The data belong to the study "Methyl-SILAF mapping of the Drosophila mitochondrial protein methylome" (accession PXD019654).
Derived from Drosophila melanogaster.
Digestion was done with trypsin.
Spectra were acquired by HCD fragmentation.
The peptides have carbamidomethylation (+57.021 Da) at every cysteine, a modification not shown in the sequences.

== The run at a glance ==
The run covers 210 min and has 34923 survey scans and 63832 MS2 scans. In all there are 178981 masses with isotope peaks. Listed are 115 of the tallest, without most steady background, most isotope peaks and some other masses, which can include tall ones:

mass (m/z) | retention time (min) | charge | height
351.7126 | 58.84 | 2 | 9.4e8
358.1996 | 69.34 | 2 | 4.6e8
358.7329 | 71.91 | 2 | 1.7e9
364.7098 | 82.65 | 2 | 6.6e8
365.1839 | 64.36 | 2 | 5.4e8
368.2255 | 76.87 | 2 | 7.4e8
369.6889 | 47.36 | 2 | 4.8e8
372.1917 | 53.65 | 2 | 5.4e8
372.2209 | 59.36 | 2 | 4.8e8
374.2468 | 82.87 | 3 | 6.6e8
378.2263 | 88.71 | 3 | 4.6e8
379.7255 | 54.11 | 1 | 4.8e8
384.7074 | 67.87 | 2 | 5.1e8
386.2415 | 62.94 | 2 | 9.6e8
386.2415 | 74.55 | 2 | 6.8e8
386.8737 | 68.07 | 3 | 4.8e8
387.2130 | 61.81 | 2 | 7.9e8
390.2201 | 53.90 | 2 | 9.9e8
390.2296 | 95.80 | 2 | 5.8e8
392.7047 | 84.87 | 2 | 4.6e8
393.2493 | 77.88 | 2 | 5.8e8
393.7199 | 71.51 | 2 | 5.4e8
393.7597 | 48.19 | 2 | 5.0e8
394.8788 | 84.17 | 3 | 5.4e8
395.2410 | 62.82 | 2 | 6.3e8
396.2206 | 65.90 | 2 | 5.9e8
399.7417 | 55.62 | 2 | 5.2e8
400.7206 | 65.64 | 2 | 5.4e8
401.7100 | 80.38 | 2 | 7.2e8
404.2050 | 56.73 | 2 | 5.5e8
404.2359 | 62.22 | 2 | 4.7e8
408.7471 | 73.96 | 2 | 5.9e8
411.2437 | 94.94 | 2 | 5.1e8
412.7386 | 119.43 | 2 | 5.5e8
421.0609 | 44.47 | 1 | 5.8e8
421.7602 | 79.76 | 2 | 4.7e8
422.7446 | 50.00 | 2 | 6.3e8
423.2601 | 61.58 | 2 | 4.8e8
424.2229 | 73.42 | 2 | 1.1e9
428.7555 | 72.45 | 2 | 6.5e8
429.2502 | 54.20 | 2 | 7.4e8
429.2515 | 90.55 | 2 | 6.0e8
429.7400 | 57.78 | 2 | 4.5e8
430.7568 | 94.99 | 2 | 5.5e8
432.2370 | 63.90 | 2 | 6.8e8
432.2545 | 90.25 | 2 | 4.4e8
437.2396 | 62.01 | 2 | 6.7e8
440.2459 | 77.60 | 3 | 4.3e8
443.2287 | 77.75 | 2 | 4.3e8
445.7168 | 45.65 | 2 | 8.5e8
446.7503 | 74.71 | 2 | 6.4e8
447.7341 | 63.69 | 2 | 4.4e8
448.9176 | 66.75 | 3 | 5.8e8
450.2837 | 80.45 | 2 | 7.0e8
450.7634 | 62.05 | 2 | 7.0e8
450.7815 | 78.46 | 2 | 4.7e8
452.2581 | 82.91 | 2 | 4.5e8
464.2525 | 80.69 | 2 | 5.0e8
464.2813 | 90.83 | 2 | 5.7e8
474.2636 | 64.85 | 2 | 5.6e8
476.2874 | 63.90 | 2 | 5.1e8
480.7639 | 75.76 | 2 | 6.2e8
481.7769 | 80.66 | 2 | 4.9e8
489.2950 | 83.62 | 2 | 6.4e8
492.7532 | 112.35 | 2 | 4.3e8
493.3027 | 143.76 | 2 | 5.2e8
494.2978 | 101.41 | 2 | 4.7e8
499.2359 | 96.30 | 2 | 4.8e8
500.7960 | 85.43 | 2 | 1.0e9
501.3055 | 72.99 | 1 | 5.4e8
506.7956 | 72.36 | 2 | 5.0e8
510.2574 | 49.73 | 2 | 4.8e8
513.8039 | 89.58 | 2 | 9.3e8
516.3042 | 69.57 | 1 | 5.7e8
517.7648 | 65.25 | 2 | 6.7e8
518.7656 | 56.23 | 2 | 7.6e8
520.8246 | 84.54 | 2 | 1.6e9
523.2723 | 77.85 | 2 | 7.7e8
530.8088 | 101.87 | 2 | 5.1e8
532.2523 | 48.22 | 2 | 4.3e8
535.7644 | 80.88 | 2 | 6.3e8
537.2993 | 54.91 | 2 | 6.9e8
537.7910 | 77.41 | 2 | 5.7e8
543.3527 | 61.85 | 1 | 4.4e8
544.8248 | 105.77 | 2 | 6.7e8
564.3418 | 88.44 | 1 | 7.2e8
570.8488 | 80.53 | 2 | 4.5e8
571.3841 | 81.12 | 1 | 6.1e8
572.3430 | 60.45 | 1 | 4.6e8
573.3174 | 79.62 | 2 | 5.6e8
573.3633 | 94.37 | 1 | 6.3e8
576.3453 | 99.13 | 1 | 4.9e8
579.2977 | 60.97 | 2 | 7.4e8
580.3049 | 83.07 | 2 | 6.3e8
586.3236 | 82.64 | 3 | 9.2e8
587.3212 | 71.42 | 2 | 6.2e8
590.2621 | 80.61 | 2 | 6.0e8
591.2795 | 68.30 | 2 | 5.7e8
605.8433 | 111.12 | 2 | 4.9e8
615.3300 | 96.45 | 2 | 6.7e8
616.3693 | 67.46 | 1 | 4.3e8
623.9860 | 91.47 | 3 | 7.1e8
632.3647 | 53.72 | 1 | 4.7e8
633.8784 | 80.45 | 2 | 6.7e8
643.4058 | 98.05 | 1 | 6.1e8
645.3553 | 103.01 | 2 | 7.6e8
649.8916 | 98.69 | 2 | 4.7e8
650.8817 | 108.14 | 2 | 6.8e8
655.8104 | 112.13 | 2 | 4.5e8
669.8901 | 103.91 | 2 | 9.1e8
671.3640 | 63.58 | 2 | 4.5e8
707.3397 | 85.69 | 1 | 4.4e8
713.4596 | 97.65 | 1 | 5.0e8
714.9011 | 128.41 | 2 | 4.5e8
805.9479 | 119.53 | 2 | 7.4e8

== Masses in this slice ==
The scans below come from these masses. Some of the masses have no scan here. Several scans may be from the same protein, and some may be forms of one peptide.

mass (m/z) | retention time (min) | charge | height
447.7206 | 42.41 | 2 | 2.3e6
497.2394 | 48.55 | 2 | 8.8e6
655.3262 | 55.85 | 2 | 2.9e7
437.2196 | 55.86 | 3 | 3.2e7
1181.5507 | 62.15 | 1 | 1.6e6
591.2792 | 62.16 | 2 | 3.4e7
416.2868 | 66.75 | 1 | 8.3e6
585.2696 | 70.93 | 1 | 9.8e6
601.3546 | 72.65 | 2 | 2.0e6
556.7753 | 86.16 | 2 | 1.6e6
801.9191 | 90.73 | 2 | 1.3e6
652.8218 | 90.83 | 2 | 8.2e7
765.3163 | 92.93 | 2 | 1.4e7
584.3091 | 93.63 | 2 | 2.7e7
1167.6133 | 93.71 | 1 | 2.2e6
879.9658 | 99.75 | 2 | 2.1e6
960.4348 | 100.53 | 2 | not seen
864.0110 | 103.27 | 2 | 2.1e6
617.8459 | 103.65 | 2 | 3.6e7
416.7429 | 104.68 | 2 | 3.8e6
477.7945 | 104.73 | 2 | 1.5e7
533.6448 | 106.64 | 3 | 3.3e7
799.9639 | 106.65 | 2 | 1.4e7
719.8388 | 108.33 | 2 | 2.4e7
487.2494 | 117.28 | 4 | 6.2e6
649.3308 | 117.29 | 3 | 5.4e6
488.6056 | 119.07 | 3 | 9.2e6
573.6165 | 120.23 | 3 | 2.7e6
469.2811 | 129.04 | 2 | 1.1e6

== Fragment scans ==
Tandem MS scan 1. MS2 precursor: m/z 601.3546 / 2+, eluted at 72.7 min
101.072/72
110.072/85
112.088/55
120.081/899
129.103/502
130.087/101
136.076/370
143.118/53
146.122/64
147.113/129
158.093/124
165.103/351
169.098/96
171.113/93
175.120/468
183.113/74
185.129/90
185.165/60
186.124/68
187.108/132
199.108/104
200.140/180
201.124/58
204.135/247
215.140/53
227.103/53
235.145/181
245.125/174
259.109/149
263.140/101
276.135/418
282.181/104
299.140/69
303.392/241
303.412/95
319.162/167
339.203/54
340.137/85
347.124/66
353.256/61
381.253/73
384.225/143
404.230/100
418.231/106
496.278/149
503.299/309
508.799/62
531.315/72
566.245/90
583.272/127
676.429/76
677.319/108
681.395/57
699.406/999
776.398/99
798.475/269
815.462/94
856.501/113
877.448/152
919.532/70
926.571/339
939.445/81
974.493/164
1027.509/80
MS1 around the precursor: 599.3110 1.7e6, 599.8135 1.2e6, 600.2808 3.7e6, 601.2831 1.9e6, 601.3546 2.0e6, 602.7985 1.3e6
Candidate: FQKVPAIVDGK - very high
From: Glutathione S transferase T1 (GstT1, Q7K0B6)
Interpreted peaks:
101.072 → immonium Q
120.081 → immonium F
129.103 → y1-H2O
130.087 → y1-NH3
147.113 → y1
169.098 → internal-PA
185.129 → internal-AI
186.124 → y2-H2O
187.108 → y2-NH3
204.135 → y2
259.109 → b2-NH3
276.135 → b2
282.181 → internal-PAI
319.162 → y3
381.253 → internal-VPAI
384.225 → b7-NH3++
404.230 → b3
418.231 → y4
496.278 → internal-PAIVD
503.299 → b4
531.315 → y5
681.395 → y7-H2O
699.406 → y7
798.475 → y8
926.571 → y9

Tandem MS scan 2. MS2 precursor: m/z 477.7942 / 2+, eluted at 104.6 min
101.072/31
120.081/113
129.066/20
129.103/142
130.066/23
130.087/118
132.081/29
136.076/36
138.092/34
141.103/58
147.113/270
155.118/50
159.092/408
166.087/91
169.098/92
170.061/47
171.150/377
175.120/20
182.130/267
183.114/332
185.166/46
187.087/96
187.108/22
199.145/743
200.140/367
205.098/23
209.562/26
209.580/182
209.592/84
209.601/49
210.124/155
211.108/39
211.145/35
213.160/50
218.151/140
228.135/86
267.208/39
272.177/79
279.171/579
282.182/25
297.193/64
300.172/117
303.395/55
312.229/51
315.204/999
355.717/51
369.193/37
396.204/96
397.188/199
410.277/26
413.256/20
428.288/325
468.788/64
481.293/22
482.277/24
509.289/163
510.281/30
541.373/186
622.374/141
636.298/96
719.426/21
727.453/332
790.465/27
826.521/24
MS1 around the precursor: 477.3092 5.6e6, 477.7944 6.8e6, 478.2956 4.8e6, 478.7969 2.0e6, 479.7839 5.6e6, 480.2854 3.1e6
Candidate: QVWLLPAK - very high
From: Glutathione S transferase T1 (GstT1, Q7K0B6)
Interpreted peaks:
101.072 → a1
129.103 → y1-H2O
130.087 → y1-NH3
141.103 → internal-PA-CO
147.113 → y1
159.092 → immonium W
169.098 → internal-PA
200.140 → a2
210.124 → b2-H2O
211.108 → b2-NH3
211.145 → internal-LP
218.151 → y2
228.135 → b2
272.177 → internal-WL-CO
282.182 → internal-LPA
297.193 → y3-H2O
300.172 → internal-WL
315.204 → y3
355.717 → y6-NH3++
396.204 → b3-H2O
397.188 → b3-NH3
410.277 → y4-H2O
413.256 → internal-WLL
428.288 → y4
468.788 → precursor-H2O++
509.289 → b4-H2O
541.373 → y5
622.374 → b5-H2O
719.426 → b6-H2O
727.453 → y6
790.465 → b7-H2O
826.521 → y7

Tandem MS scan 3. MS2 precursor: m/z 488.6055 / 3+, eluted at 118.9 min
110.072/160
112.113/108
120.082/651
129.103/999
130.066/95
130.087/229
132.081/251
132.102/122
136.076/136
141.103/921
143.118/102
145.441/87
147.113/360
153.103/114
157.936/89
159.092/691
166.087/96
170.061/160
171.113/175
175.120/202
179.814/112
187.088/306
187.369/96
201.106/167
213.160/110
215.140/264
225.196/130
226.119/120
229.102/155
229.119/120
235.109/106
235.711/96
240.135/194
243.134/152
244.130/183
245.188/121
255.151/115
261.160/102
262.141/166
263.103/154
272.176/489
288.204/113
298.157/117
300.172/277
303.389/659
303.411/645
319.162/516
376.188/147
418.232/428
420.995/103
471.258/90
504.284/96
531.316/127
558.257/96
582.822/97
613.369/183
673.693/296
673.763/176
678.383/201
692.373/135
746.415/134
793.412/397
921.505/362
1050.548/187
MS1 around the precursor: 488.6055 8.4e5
Candidate: LWLEKDFLVGDK as its M+1 isotope - very high
From: Glutathione S transferase T1 (GstT1, Q7K0B6)
Interpreted peaks:
120.082 → immonium F
129.103 → y1-H2O
130.087 → y1-NH3
147.113 → y1
159.092 → immonium W
201.106 → y4-NH3++
244.130 → y2-H2O
262.141 → y2
272.176 → a2
300.172 → b2
319.162 → y3
376.188 → internal-DFL
418.232 → y4
504.284 → internal-KDFL
531.316 → y5
678.383 → y6
793.412 → y7
921.505 → y8
1050.548 → y9

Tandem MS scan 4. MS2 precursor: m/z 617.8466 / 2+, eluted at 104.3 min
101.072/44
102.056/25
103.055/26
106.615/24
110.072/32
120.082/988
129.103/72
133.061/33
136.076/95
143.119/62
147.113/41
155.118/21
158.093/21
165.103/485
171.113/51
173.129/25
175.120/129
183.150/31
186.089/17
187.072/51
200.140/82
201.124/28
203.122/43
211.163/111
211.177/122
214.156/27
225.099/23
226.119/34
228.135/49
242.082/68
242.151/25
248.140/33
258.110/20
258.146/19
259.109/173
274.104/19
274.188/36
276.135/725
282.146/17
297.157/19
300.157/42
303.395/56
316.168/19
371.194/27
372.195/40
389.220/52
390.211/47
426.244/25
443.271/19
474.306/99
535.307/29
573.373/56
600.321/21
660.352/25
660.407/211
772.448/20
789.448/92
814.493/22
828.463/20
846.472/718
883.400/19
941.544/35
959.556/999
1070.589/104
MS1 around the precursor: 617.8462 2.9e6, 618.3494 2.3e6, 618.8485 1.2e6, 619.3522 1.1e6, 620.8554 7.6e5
Candidate: FQLGESVSIVR - very high
From: Glutathione S transferase T1 (GstT1, Q7K0B6)
Interpreted peaks:
101.072 → immonium Q
102.056 → immonium E
120.082 → immonium F
143.119 → internal-LG-CO
158.093 → y1-NH3
171.113 → internal-LG
173.129 → internal-SI-CO
175.120 → y1
187.072 → internal-GE
201.124 → internal-SI
214.156 → internal-QL-CO
242.151 → internal-QL
248.140 → a2
259.109 → b2-NH3
274.104 → internal-GES
274.188 → y2
276.135 → b2
282.146 → internal-LGE-H2O
300.157 → internal-LGE
372.195 → b3-NH3
389.220 → b3
474.306 → y4
535.307 → y10-H2O++
573.373 → y5
660.407 → y6
789.448 → y7
828.463 → y8-H2O
846.472 → y8
941.544 → y9-H2O
959.556 → y9
1070.589 → y10-NH3

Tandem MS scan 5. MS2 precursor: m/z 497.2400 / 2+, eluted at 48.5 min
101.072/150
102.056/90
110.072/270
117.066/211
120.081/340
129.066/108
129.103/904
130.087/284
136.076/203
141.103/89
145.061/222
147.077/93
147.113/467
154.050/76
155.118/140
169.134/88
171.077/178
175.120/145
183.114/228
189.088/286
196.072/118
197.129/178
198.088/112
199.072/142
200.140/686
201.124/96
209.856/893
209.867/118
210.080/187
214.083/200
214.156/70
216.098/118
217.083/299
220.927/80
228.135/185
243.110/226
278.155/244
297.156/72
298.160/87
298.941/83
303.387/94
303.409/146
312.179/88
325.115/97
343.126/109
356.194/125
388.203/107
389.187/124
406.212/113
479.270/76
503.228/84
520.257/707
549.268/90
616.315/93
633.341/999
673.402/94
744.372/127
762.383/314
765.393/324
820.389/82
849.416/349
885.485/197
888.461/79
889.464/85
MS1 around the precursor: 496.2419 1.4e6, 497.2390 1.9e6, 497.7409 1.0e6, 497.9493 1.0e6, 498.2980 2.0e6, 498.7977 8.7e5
Candidate: GSSEINQMK - very high
From: Glutathione S transferase T1 (GstT1, Q7K0B6)
Interpreted peaks:
101.072 → immonium Q
102.056 → immonium E
117.066 → a2
129.103 → y1-H2O
130.087 → y1-NH3
145.061 → b2
147.113 → y1
214.083 → b3-H2O
278.155 → y2
343.126 → b4-H2O
356.194 → internal-INQ
388.203 → y3-H2O
389.187 → y3-NH3
406.212 → y3
503.228 → y4-NH3
520.257 → y4
616.315 → y5-NH3
633.341 → y5
744.372 → y6-H2O
762.383 → y6
849.416 → y7

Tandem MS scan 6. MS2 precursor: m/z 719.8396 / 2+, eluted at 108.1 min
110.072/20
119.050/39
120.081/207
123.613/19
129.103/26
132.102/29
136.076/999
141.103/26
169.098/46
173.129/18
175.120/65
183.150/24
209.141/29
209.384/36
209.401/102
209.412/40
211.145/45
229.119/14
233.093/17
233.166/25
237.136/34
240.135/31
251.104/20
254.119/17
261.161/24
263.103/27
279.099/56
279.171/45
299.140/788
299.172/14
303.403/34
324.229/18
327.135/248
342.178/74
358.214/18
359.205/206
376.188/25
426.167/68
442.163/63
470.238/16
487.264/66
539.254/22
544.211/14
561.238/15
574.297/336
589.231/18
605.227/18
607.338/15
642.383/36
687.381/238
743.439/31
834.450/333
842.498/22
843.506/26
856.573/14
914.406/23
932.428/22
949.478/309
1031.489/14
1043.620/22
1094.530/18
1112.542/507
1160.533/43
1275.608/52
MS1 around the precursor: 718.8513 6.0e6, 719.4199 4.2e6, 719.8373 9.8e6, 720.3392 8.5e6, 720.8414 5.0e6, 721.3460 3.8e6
Candidate: YYYDFLSQPSR - very high
From: Glutathione S transferase T1 (GstT1, Q7K0B6)
Interpreted peaks:
120.081 → immonium F
136.076 → immonium Y
175.120 → y1
233.166 → internal-FL-CO
251.104 → internal-YD-CO
261.161 → internal-FL
263.103 → internal-DF
279.099 → internal-YD
299.140 → a2
327.135 → b2
342.178 → y3-NH3
359.205 → y3
376.188 → internal-DFL
426.167 → internal-YDF
442.163 → internal-YYD
470.238 → y4-NH3
487.264 → y4
539.254 → internal-YDFL
574.297 → y5
589.231 → internal-YYDF
605.227 → b4
687.381 → y6
834.450 → y7
949.478 → y8
1094.530 → y9-H2O
1112.542 → y9
1275.608 → y10

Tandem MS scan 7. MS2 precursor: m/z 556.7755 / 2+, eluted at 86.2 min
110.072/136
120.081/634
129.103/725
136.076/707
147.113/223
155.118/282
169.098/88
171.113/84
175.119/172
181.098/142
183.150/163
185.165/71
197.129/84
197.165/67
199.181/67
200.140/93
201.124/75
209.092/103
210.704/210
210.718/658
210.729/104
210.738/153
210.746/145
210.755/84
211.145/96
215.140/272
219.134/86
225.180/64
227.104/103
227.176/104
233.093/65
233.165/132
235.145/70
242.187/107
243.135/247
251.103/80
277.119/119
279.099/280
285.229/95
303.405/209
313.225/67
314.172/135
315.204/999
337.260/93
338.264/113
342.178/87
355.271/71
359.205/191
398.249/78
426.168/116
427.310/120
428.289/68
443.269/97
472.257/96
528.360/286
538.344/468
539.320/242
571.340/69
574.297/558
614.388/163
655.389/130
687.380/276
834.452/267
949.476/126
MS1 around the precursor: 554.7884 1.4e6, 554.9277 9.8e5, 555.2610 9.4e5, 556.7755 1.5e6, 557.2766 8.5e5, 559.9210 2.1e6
Relative to scan 6, this peptide measures about 326.13 Da lighter. Recurring here: scan 6's y1, y3, y5, y6, y7 and y8. Shifted by that mass: that scan's b4 to 279.099 (b2 here).
Candidate: YDFLSQPSR - very high
From: Glutathione S transferase T1 (GstT1, Q7K0B6)
Interpreted peaks:
120.081 → immonium F
136.076 → immonium Y
175.119 → y1
251.103 → a2
279.099 → b2
342.178 → y3-NH3
359.205 → y3
426.168 → b3
574.297 → y5
687.380 → y6
834.452 → y7
949.476 → y8

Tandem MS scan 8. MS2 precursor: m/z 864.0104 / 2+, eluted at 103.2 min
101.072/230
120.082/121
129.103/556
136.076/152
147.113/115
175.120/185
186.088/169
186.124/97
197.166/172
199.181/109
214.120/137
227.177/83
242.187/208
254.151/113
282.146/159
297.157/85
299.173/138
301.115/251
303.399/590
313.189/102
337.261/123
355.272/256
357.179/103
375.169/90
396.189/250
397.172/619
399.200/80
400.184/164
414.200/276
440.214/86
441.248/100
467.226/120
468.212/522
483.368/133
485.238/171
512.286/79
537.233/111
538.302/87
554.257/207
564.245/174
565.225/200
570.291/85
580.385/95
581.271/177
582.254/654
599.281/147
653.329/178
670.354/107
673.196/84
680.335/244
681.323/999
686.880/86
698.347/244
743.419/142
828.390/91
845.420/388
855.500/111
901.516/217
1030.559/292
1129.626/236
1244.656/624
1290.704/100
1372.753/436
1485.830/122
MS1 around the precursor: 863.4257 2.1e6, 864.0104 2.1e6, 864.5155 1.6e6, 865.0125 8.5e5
Candidate: KLIKDVESNLGLLER - very high
From: Glutathione S transferase T1 (GstT1, Q7K0B6)
Interpreted peaks:
175.120 → y1
242.187 → b2
337.261 → b3-H2O
355.272 → b3
483.368 → b4
580.385 → b5-H2O
686.880 → y12++
743.419 → y13++
855.500 → precursor-NH3++
901.516 → y8
1030.559 → y9
1129.626 → y10
1244.656 → y11
1372.753 → y12
1485.830 → y13

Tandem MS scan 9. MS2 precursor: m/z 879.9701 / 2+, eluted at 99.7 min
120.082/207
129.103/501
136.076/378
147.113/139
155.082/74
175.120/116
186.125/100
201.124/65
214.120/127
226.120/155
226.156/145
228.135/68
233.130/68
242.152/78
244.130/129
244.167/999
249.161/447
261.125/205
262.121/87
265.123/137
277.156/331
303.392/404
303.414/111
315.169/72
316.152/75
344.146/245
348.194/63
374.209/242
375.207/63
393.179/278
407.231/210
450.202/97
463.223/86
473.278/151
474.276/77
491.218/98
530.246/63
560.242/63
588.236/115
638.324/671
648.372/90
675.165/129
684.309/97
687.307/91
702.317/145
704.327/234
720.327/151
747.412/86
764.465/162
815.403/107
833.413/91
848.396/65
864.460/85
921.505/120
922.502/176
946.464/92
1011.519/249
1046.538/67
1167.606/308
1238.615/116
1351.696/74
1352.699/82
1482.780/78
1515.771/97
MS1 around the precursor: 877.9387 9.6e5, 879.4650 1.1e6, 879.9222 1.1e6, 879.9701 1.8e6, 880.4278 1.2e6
Candidate: YLADKGVFSEQLYPK as its M+1 isotope - high
From: Glutathione S transferase T1 (GstT1, Q7K0B6)
Interpreted peaks:
120.082 → immonium F
129.103 → y1-H2O
136.076 → immonium Y
147.113 → y1
226.156 → y2-H2O
244.167 → y2
249.161 → a2
277.156 → b2
315.169 → internal-ADK
348.194 → b3
374.209 → b7++
407.231 → y3
463.223 → b4
648.372 → y5
747.412 → b7
864.460 → y7
1011.519 → y8
1167.606 → y10
1238.615 → b11
1351.696 → b12
1352.699 → b12 13C

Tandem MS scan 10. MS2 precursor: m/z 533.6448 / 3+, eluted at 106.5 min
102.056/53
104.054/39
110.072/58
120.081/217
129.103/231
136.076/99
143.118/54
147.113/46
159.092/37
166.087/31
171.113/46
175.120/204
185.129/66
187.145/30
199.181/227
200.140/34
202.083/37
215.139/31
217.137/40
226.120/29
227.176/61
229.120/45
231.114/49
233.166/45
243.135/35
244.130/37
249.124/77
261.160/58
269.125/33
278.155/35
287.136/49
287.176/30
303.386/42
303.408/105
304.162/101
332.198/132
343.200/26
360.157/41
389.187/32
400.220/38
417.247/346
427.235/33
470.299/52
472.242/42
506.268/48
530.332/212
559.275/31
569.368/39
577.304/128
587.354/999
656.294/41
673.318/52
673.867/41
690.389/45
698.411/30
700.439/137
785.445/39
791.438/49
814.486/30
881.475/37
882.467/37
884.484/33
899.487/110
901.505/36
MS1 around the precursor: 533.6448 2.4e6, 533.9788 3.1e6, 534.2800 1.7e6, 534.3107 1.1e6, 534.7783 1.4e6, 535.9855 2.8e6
Candidate: LIKDVESNLGLLER - very high
From: Glutathione S transferase T1 (GstT1, Q7K0B6)
Interpreted peaks:
102.056 → immonium E
143.118 → internal-LG-CO
171.113 → internal-LG
175.120 → y1
199.181 → a2
202.083 → internal-SN
215.139 → internal-LE-CO
227.176 → b2
229.120 → internal-VE
243.135 → internal-LE
244.130 → internal-KD
287.136 → y2-NH3
304.162 → y2
343.200 → internal-KDV
400.220 → y3-NH3
417.247 → y3
470.299 → b4
472.242 → internal-KDVE
530.332 → y4
569.368 → b5
587.354 → y5
698.411 → b6
700.439 → y6
785.445 → b7
814.486 → y7
881.475 → b8-H2O
882.467 → b8-NH3
884.484 → y8-NH3
899.487 → b8

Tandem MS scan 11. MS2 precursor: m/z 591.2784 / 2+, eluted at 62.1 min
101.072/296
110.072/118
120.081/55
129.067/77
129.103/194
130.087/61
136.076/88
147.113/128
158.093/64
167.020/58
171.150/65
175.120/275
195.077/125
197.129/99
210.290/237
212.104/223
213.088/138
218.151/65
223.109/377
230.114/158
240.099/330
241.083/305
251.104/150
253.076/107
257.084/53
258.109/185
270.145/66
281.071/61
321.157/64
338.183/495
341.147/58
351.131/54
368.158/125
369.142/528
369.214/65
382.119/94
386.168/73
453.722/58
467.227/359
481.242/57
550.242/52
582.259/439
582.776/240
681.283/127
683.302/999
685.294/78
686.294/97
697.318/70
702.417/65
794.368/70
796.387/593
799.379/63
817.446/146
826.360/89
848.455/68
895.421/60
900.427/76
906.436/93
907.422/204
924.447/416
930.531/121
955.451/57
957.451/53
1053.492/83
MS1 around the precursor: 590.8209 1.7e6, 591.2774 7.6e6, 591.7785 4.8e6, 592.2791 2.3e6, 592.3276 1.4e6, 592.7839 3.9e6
Candidate: QEQLTDEYR - very high
From: Glutathione S transferase T1 (GstT1, Q7K0B6)
Interpreted peaks:
101.072 → a1
136.076 → immonium Y
158.093 → y1-NH3
175.120 → y1
230.114 → a2
240.099 → b2-H2O
241.083 → b2-NH3
258.109 → b2
321.157 → y2-NH3
338.183 → y2
368.158 → b3-H2O
369.142 → b3-NH3
386.168 → b3
453.722 → y7-H2O++
467.227 → y3
481.242 → b4-H2O
582.259 → y4
683.302 → y5
697.318 → b6-H2O
796.387 → y6
826.360 → b7-H2O
906.436 → y7-H2O
907.422 → y7-NH3
924.447 → y7
1053.492 → y8

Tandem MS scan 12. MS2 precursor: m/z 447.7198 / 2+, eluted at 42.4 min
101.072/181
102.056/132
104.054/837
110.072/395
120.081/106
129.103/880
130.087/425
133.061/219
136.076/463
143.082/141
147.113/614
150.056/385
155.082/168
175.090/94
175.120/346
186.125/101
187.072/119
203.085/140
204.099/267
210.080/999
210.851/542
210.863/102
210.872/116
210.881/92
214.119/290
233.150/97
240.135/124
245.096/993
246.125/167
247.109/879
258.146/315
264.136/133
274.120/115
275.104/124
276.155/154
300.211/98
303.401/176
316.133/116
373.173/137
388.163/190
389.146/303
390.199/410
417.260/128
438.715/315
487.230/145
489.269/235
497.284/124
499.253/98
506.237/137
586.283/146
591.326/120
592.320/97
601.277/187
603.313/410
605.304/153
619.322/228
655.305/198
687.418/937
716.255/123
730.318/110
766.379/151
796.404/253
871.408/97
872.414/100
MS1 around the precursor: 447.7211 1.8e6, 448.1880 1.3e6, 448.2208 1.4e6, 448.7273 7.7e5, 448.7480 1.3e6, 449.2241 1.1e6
Candidate: QYNVNEK - very high
From: Glutathione S transferase T1 (GstT1, Q7K0B6)
Interpreted peaks:
101.072 → a1
102.056 → immonium E
129.103 → y1-H2O
130.087 → y1-NH3
136.076 → immonium Y
147.113 → y1
258.146 → y2-H2O
264.136 → a2
274.120 → b2-H2O
275.104 → b2-NH3
276.155 → y2
373.173 → y3-NH3
388.163 → b3-H2O
389.146 → b3-NH3
390.199 → y3
438.715 → precursor-H2O++
487.230 → b4-H2O
489.269 → y4
586.283 → y5-NH3
601.277 → b5-H2O
603.313 → y5
730.318 → b6-H2O
766.379 → y6

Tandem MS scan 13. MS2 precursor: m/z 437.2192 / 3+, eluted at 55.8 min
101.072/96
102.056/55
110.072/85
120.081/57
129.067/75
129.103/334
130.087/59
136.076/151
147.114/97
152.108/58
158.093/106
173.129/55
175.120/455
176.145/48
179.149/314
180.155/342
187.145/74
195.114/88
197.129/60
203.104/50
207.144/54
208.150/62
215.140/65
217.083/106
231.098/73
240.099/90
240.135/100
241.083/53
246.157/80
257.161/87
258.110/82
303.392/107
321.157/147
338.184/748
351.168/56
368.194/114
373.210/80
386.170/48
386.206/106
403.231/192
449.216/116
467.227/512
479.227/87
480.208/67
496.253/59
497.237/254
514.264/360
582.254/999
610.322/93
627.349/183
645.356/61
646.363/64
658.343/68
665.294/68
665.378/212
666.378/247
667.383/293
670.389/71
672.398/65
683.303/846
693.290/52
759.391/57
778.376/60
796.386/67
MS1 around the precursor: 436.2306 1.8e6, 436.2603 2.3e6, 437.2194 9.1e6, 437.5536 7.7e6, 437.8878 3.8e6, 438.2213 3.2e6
Against scan 11, the neutral mass is about 128.09 Da heavier. Recurring here: that scan's y1, y2, y3, y4, y5 and y6. Moved by the same mass: scan 11's b2 to 386.206 (b3 here), b3 to 514.264 (b4 here).
Candidate: KQEQLTDEYR - very high
From: Glutathione S transferase T1 (GstT1, Q7K0B6)
Interpreted peaks:
101.072 → immonium Q
102.056 → immonium E
136.076 → immonium Y
158.093 → y1-NH3
175.120 → y1
187.145 → internal-LT-CO
197.129 → internal-LT-H2O
215.140 → internal-LT
217.083 → internal-TD
240.099 → internal-QE-H2O
240.135 → b2-NH3
257.161 → b2
258.110 → internal-QE
321.157 → y2-NH3
338.184 → y2
368.194 → b3-H2O
386.170 → internal-QEQ
386.206 → b3
449.216 → y3-H2O
467.227 → y3
496.253 → b4-H2O
497.237 → b4-NH3
514.264 → b4
582.254 → y4
610.322 → b5-NH3
627.349 → b5
665.294 → y5-H2O
683.303 → y5
778.376 → y6-H2O
796.386 → y6

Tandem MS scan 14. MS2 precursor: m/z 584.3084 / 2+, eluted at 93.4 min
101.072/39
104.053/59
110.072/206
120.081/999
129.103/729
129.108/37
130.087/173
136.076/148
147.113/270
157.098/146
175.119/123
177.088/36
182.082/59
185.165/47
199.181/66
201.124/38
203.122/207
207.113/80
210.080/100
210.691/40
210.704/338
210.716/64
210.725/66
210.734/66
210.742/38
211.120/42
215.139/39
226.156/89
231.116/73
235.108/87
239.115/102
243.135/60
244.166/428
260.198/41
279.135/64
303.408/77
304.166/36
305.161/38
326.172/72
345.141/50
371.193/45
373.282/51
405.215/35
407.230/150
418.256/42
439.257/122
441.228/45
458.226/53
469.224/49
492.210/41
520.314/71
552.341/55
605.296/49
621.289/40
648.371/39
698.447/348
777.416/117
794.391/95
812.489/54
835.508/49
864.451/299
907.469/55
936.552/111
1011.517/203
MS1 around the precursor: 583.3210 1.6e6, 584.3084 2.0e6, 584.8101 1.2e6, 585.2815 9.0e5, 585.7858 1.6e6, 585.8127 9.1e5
Candidate: GVFSEQLYPK - very high
From: Glutathione S transferase T1 (GstT1, Q7K0B6)
Interpreted peaks:
101.072 → immonium Q
120.081 → immonium F
129.103 → a2
130.087 → y1-NH3
136.076 → immonium Y
147.113 → y1
157.098 → b2
207.113 → internal-FS-CO
226.156 → y2-H2O
235.108 → internal-FS
244.166 → y2
304.166 → b3
345.141 → internal-SEQ
371.193 → internal-EQL
405.215 → internal-QLY
407.230 → y3
458.226 → internal-SEQL
492.210 → internal-FSEQ
520.314 → y4
648.371 → y5
777.416 → y6
864.451 → y7
1011.517 → y8

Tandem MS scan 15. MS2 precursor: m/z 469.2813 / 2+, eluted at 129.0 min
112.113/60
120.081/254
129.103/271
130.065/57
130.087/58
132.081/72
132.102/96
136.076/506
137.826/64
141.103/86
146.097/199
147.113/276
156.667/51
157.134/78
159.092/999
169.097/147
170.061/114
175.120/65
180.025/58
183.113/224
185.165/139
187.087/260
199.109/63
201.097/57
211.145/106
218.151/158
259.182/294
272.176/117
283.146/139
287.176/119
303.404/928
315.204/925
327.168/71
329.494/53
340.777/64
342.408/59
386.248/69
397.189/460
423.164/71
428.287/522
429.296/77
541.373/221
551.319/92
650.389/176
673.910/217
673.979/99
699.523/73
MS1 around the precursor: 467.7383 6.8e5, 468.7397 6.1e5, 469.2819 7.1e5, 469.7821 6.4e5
Relative to scan 2, this peptide measures about 17.03 Da lighter. The peaks in common include that scan's y1, y2, y3, y4 and y5.
Candidate: [Gln->pyro-Glu]-QVWLLPAK - very high
From: Glutathione S transferase T1 (GstT1, Q7K0B6)
Interpreted peaks:
129.103 → y1-H2O
130.087 → y1-NH3
141.103 → internal-PA-CO
147.113 → y1
159.092 → immonium W
169.097 → internal-PA
183.113 → a2
211.145 → internal-LP
218.151 → y2
315.204 → y3
397.189 → b3
428.287 → y4
541.373 → y5

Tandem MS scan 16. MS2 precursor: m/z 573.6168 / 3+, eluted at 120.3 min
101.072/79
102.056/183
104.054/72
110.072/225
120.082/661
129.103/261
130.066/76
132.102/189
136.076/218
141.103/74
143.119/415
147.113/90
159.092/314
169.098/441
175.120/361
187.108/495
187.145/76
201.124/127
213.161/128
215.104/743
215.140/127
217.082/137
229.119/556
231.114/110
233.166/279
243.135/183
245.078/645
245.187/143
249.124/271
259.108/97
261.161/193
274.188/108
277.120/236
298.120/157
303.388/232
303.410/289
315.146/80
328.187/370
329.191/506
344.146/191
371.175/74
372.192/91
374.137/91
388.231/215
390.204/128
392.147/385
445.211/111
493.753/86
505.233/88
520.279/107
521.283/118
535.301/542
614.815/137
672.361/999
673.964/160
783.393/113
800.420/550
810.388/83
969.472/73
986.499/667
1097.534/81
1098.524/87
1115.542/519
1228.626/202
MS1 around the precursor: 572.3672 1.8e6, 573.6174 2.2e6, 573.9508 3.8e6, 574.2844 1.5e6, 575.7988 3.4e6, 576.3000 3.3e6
Candidate: VDEFLEWQHFNVR - very high
From: Glutathione S transferase T1 (GstT1, Q7K0B6)
Interpreted peaks:
101.072 → immonium Q
102.056 → immonium E
110.072 → immonium H
120.082 → immonium F
159.092 → immonium W
175.120 → y1
187.108 → a2
215.104 → b2
215.140 → internal-LE-CO
217.082 → internal-DE-CO
233.166 → internal-FL-CO
243.135 → internal-LE
245.078 → internal-DE
249.124 → internal-EF-CO
259.108 → internal-EF-H2O
261.161 → internal-FL
274.188 → y2
277.120 → internal-EF
315.146 → internal-WQ
344.146 → b3
372.192 → internal-EFL-H2O
374.137 → internal-DEF-H2O
388.231 → y3
390.204 → internal-EFL
392.147 → internal-DEF
493.753 → y7++
505.233 → internal-DEFL
535.301 → y4
614.815 → y9++
672.361 → y5
783.393 → y6-NH3
800.420 → y6
810.388 → y12++
969.472 → y7-NH3
986.499 → y7
1097.534 → y8-H2O
1098.524 → y8-NH3
1115.542 → y8
1228.626 → y9

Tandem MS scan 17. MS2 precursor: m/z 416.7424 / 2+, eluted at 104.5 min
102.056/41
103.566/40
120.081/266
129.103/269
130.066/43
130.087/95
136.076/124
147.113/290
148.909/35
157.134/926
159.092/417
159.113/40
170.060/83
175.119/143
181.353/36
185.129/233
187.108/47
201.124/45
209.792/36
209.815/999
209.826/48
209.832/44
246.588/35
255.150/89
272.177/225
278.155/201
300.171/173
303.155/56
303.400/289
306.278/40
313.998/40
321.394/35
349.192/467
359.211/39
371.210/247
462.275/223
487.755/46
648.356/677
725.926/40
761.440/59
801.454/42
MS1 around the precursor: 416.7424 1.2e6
Candidate: ALWIAMK - very high
From: Glutathione S transferase T1 (GstT1, Q7K0B6)
Interpreted peaks:
129.103 → y1-H2O
130.087 → y1-NH3
147.113 → y1
157.134 → a2
159.092 → immonium W
185.129 → b2
272.177 → internal-LW-CO
278.155 → y2
300.171 → internal-LW
349.192 → y3
371.210 → b3
462.275 → y4
648.356 → y5
761.440 → y6

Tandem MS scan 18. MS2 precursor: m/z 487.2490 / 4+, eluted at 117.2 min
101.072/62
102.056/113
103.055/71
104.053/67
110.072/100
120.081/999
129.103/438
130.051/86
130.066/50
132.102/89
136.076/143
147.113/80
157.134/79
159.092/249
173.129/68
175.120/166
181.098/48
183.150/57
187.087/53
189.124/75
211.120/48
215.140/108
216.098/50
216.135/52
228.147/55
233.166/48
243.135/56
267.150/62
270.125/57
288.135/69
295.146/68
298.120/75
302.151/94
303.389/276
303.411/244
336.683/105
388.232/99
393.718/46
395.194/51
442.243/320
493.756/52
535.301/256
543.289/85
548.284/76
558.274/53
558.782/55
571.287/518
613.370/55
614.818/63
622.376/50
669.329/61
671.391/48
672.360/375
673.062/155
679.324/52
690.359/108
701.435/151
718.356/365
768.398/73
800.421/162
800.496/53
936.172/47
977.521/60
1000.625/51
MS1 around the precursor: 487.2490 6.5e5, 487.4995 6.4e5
Compared with scan 16, this peptide measures about 227.14 Da heavier. Recurring here: scan 16's y1, y3, y4, y5, y6, y7++ and y9++. Moved by the same mass: that scan's b2 to 442.243 (b4 here), b3 to 571.287 (b5 here).
Candidate: ARVDEFLEWQHFNVR - very high
From: Glutathione S transferase T1 (GstT1, Q7K0B6)
Interpreted peaks:
101.072 → immonium Q
102.056 → immonium E
110.072 → immonium H
120.081 → immonium F
159.092 → immonium W
175.120 → y1
211.120 → b2-NH3
215.140 → internal-LE-CO
228.147 → b2
243.135 → internal-LE
336.683 → y5++
388.232 → y3
442.243 → b4
493.756 → y7++
535.301 → y4
543.289 → a5
558.274 → y8++
571.287 → b5
614.818 → y9++
672.360 → y5
690.359 → a6
718.356 → b6
800.421 → y6

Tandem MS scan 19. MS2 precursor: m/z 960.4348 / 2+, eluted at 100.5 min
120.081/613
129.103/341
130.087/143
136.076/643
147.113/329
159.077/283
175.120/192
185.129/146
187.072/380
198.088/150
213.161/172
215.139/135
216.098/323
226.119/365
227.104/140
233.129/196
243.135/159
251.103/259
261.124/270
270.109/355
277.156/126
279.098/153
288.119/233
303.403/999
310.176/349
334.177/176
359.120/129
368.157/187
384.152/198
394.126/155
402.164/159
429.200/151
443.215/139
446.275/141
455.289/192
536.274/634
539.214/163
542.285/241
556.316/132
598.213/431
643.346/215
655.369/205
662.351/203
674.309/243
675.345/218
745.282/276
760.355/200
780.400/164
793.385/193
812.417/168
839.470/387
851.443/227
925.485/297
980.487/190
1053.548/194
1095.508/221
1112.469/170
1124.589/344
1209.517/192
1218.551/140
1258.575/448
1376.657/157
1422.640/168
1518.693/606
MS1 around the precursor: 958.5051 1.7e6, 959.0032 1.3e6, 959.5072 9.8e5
Candidate: DATNPYYDEAHSFVYK - very high
From: Glutathione S transferase T1 (GstT1, Q7K0B6)
Interpreted peaks:
120.081 → immonium F
129.103 → y1-H2O
130.087 → y1-NH3
136.076 → immonium Y
147.113 → y1
159.077 → a2
187.072 → b2
270.109 → b3-H2O
288.119 → b3
310.176 → y2
334.177 → internal-SFV
384.152 → b4-H2O
402.164 → b4
539.214 → internal-PYYD
556.316 → y4
643.346 → y5
780.400 → y6
851.443 → y7
980.487 → y8
1095.508 → y9
1258.575 → y10
1518.693 → y12

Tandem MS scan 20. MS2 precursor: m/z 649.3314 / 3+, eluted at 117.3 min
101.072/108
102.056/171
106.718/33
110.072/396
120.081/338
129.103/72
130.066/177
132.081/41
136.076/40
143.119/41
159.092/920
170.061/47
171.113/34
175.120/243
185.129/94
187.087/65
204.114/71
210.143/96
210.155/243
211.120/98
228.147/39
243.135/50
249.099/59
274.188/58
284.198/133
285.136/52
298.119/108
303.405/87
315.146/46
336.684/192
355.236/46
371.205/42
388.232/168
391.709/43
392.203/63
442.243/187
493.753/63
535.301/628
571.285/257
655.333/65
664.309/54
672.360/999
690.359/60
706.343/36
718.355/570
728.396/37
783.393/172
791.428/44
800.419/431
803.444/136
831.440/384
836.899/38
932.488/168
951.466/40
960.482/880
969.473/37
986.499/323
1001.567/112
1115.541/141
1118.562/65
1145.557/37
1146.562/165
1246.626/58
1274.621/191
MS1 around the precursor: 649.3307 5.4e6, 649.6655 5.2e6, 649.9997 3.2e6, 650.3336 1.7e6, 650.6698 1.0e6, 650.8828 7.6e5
Same neutral mass as scan 18, in a different charge state and at about the same time. Recurring here: scan 18's b6, y1, y3, y4, y5, y5++, y6 and y7++.
Candidate: ARVDEFLEWQHFNVR - very high
From: Glutathione S transferase T1 (GstT1, Q7K0B6)
Interpreted peaks:
101.072 → immonium Q
102.056 → immonium E
110.072 → immonium H
120.081 → immonium F
159.092 → immonium W
175.120 → y1
211.120 → b2-NH3
228.147 → b2
243.135 → internal-LE
274.188 → y2
285.136 → internal-HF
315.146 → internal-WQ
336.684 → y5++
371.205 → y3-NH3
388.232 → y3
392.203 → y6-NH3++
442.243 → b4
493.753 → y7++
535.301 → y4
571.285 → b5
655.333 → y5-NH3
672.360 → y5
690.359 → a6
706.343 → b11++
718.355 → b6
783.393 → y6-NH3
800.419 → y6
803.444 → a7
831.440 → b7
836.899 → b13++
932.488 → a8
960.482 → b8
969.473 → y7-NH3
986.499 → y7
1115.541 → y8
1118.562 → a9
1146.562 → b9
1246.626 → a10
1274.621 → b10

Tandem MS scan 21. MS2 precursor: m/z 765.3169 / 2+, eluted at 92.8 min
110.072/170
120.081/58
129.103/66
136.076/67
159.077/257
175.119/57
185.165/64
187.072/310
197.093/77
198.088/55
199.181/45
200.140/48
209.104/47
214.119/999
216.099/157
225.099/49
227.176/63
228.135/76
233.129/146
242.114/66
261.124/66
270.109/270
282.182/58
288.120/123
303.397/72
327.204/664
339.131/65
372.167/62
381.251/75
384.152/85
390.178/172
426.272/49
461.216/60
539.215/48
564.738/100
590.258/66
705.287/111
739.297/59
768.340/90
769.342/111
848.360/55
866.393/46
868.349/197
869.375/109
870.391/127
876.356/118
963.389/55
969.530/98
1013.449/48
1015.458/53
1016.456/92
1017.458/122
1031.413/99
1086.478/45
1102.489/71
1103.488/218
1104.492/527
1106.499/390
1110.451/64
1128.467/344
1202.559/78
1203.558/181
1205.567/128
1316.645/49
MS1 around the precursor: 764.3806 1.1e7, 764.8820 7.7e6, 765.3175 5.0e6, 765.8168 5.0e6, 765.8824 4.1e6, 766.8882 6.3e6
Against scan 19, this peptide measures about 390.24 Da lighter. Shared peaks include that scan's b2 and b3. Shifted by that mass: that scan's y7 to 461.216 (y4 here), y8 to 590.258 (y5 here), y9 to 705.287 (y6 here), y10 to 868.349 (y7 here), y12 to 1128.467 (y9 here).
Candidate: DATNPYYDEAHSF - very high
From: Glutathione S transferase T1 (GstT1, Q7K0B6)
Interpreted peaks:
110.072 → immonium H
120.081 → immonium F
136.076 → immonium Y
159.077 → a2
187.072 → b2
270.109 → b3-H2O
288.120 → b3
372.167 → y3-H2O
384.152 → b4-H2O
390.178 → y3
461.216 → y4
539.215 → internal-PYYD
564.738 → y9++
590.258 → y5
705.287 → y6
739.297 → internal-PYYDEA
868.349 → y7
1031.413 → y8
1110.451 → y9-H2O
1128.467 → y9

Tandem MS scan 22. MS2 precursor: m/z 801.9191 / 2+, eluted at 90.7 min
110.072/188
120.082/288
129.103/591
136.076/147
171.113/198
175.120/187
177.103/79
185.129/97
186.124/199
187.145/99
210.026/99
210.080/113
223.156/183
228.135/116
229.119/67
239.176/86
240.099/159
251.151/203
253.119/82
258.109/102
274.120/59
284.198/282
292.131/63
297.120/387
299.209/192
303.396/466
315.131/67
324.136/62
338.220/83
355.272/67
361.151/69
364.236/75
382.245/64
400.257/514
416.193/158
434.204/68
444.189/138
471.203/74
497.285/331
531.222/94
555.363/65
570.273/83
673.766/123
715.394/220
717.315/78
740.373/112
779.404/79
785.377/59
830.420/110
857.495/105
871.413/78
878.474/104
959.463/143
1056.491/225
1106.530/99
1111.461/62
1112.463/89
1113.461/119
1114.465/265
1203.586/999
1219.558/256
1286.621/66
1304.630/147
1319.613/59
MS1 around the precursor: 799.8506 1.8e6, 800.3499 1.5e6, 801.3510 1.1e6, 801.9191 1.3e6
Candidate: LGKTPFEDCPVALR - very high
From: Glutathione S transferase T1 (GstT1, Q7K0B6)
Interpreted peaks:
120.082 → immonium F
171.113 → b2
175.120 → y1
284.198 → internal-VAL
299.209 → b3
382.245 → b4-H2O
400.257 → b4
555.363 → y5
715.394 → y6
830.420 → y7
959.463 → y8
1106.530 → y9
1203.586 → y10
1286.621 → y11-H2O
1304.630 → y11

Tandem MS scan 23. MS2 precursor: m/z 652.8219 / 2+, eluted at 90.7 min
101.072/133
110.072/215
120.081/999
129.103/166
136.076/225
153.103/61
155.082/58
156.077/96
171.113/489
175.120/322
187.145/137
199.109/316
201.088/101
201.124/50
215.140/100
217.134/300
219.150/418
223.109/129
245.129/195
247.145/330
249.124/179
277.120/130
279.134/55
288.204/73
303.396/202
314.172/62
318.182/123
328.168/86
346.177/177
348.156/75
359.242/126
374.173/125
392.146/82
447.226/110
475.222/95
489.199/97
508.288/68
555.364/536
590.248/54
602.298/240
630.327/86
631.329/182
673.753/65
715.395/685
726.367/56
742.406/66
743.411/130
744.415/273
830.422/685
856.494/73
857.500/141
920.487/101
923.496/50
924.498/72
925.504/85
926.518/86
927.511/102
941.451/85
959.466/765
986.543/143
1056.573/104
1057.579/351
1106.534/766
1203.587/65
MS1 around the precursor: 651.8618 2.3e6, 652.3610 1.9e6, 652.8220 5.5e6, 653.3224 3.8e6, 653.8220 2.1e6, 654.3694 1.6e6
Relative to scan 22, the neutral mass is about 298.19 Da lighter. Shared peaks include that scan's y1, y5, y6, y7, y8, y9 and y10.
Candidate: TPFEDCPVALR - very high
From: Glutathione S transferase T1 (GstT1, Q7K0B6)
Interpreted peaks:
120.081 → immonium F
171.113 → a2
175.120 → y1
199.109 → b2
217.134 → internal-PF-CO
245.129 → internal-PF
249.124 → internal-FE-CO
277.120 → internal-FE
288.204 → y2
318.182 → a3
328.168 → b3-H2O
346.177 → b3
359.242 → y3
374.173 → internal-PFE
392.146 → internal-FED
447.226 → a4
475.222 → b4
489.199 → internal-PFED
555.364 → y5
590.248 → b5
602.298 → y10++
715.395 → y6
830.422 → y7
941.451 → y8-H2O
959.466 → y8
1106.534 → y9
1203.587 → y10

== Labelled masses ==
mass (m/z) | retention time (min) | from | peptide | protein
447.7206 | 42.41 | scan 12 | QYNVNEK | GstT1
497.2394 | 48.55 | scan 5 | GSSEINQMK | GstT1
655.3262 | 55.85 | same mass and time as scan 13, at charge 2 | KQEQLTDEYR | GstT1
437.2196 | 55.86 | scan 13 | KQEQLTDEYR | GstT1
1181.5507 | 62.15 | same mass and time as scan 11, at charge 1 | QEQLTDEYR | GstT1
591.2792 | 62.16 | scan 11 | QEQLTDEYR | GstT1
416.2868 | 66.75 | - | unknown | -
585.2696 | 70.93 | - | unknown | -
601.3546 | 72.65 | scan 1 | FQKVPAIVDGK | GstT1
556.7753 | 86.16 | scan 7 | YDFLSQPSR | GstT1
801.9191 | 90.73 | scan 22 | LGKTPFEDCPVALR | GstT1
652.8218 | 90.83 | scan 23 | TPFEDCPVALR | GstT1
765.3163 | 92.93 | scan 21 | DATNPYYDEAHSF | GstT1
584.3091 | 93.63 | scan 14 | GVFSEQLYPK | GstT1
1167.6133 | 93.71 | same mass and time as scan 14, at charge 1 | GVFSEQLYPK | GstT1
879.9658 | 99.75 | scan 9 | YLADKGVFSEQLYPK as its M+1 isotope | GstT1
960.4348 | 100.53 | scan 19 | DATNPYYDEAHSFVYK | GstT1
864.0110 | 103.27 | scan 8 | KLIKDVESNLGLLER | GstT1
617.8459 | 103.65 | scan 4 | FQLGESVSIVR | GstT1
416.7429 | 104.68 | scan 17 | ALWIAMK | GstT1
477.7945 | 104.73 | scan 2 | QVWLLPAK | GstT1
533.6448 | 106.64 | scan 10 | LIKDVESNLGLLER | GstT1
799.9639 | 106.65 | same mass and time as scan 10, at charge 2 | LIKDVESNLGLLER | GstT1
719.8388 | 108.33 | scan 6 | YYYDFLSQPSR | GstT1
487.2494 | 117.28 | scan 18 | ARVDEFLEWQHFNVR | GstT1
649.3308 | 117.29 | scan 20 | ARVDEFLEWQHFNVR | GstT1
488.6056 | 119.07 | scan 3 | LWLEKDFLVGDK as its M+1 isotope | GstT1
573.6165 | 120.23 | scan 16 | VDEFLEWQHFNVR | GstT1
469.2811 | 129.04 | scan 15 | [Gln->pyro-Glu]-QVWLLPAK | GstT1

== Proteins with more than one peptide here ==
- Scans 1, 2, 3, 4, 5, 6, 7, 8, 9, 10, 11, 12, 13, 14, 15, 16, 17, 18, 19, 20, 21, 22 and 23: 21 peptides of Glutathione S transferase T1 (GstT1, Q7K0B6). These scans cover residues 7-48, 53-89, 95-109, 118-125, 138-164, 172-180, 183-189 and 203-218 of its 228 residues.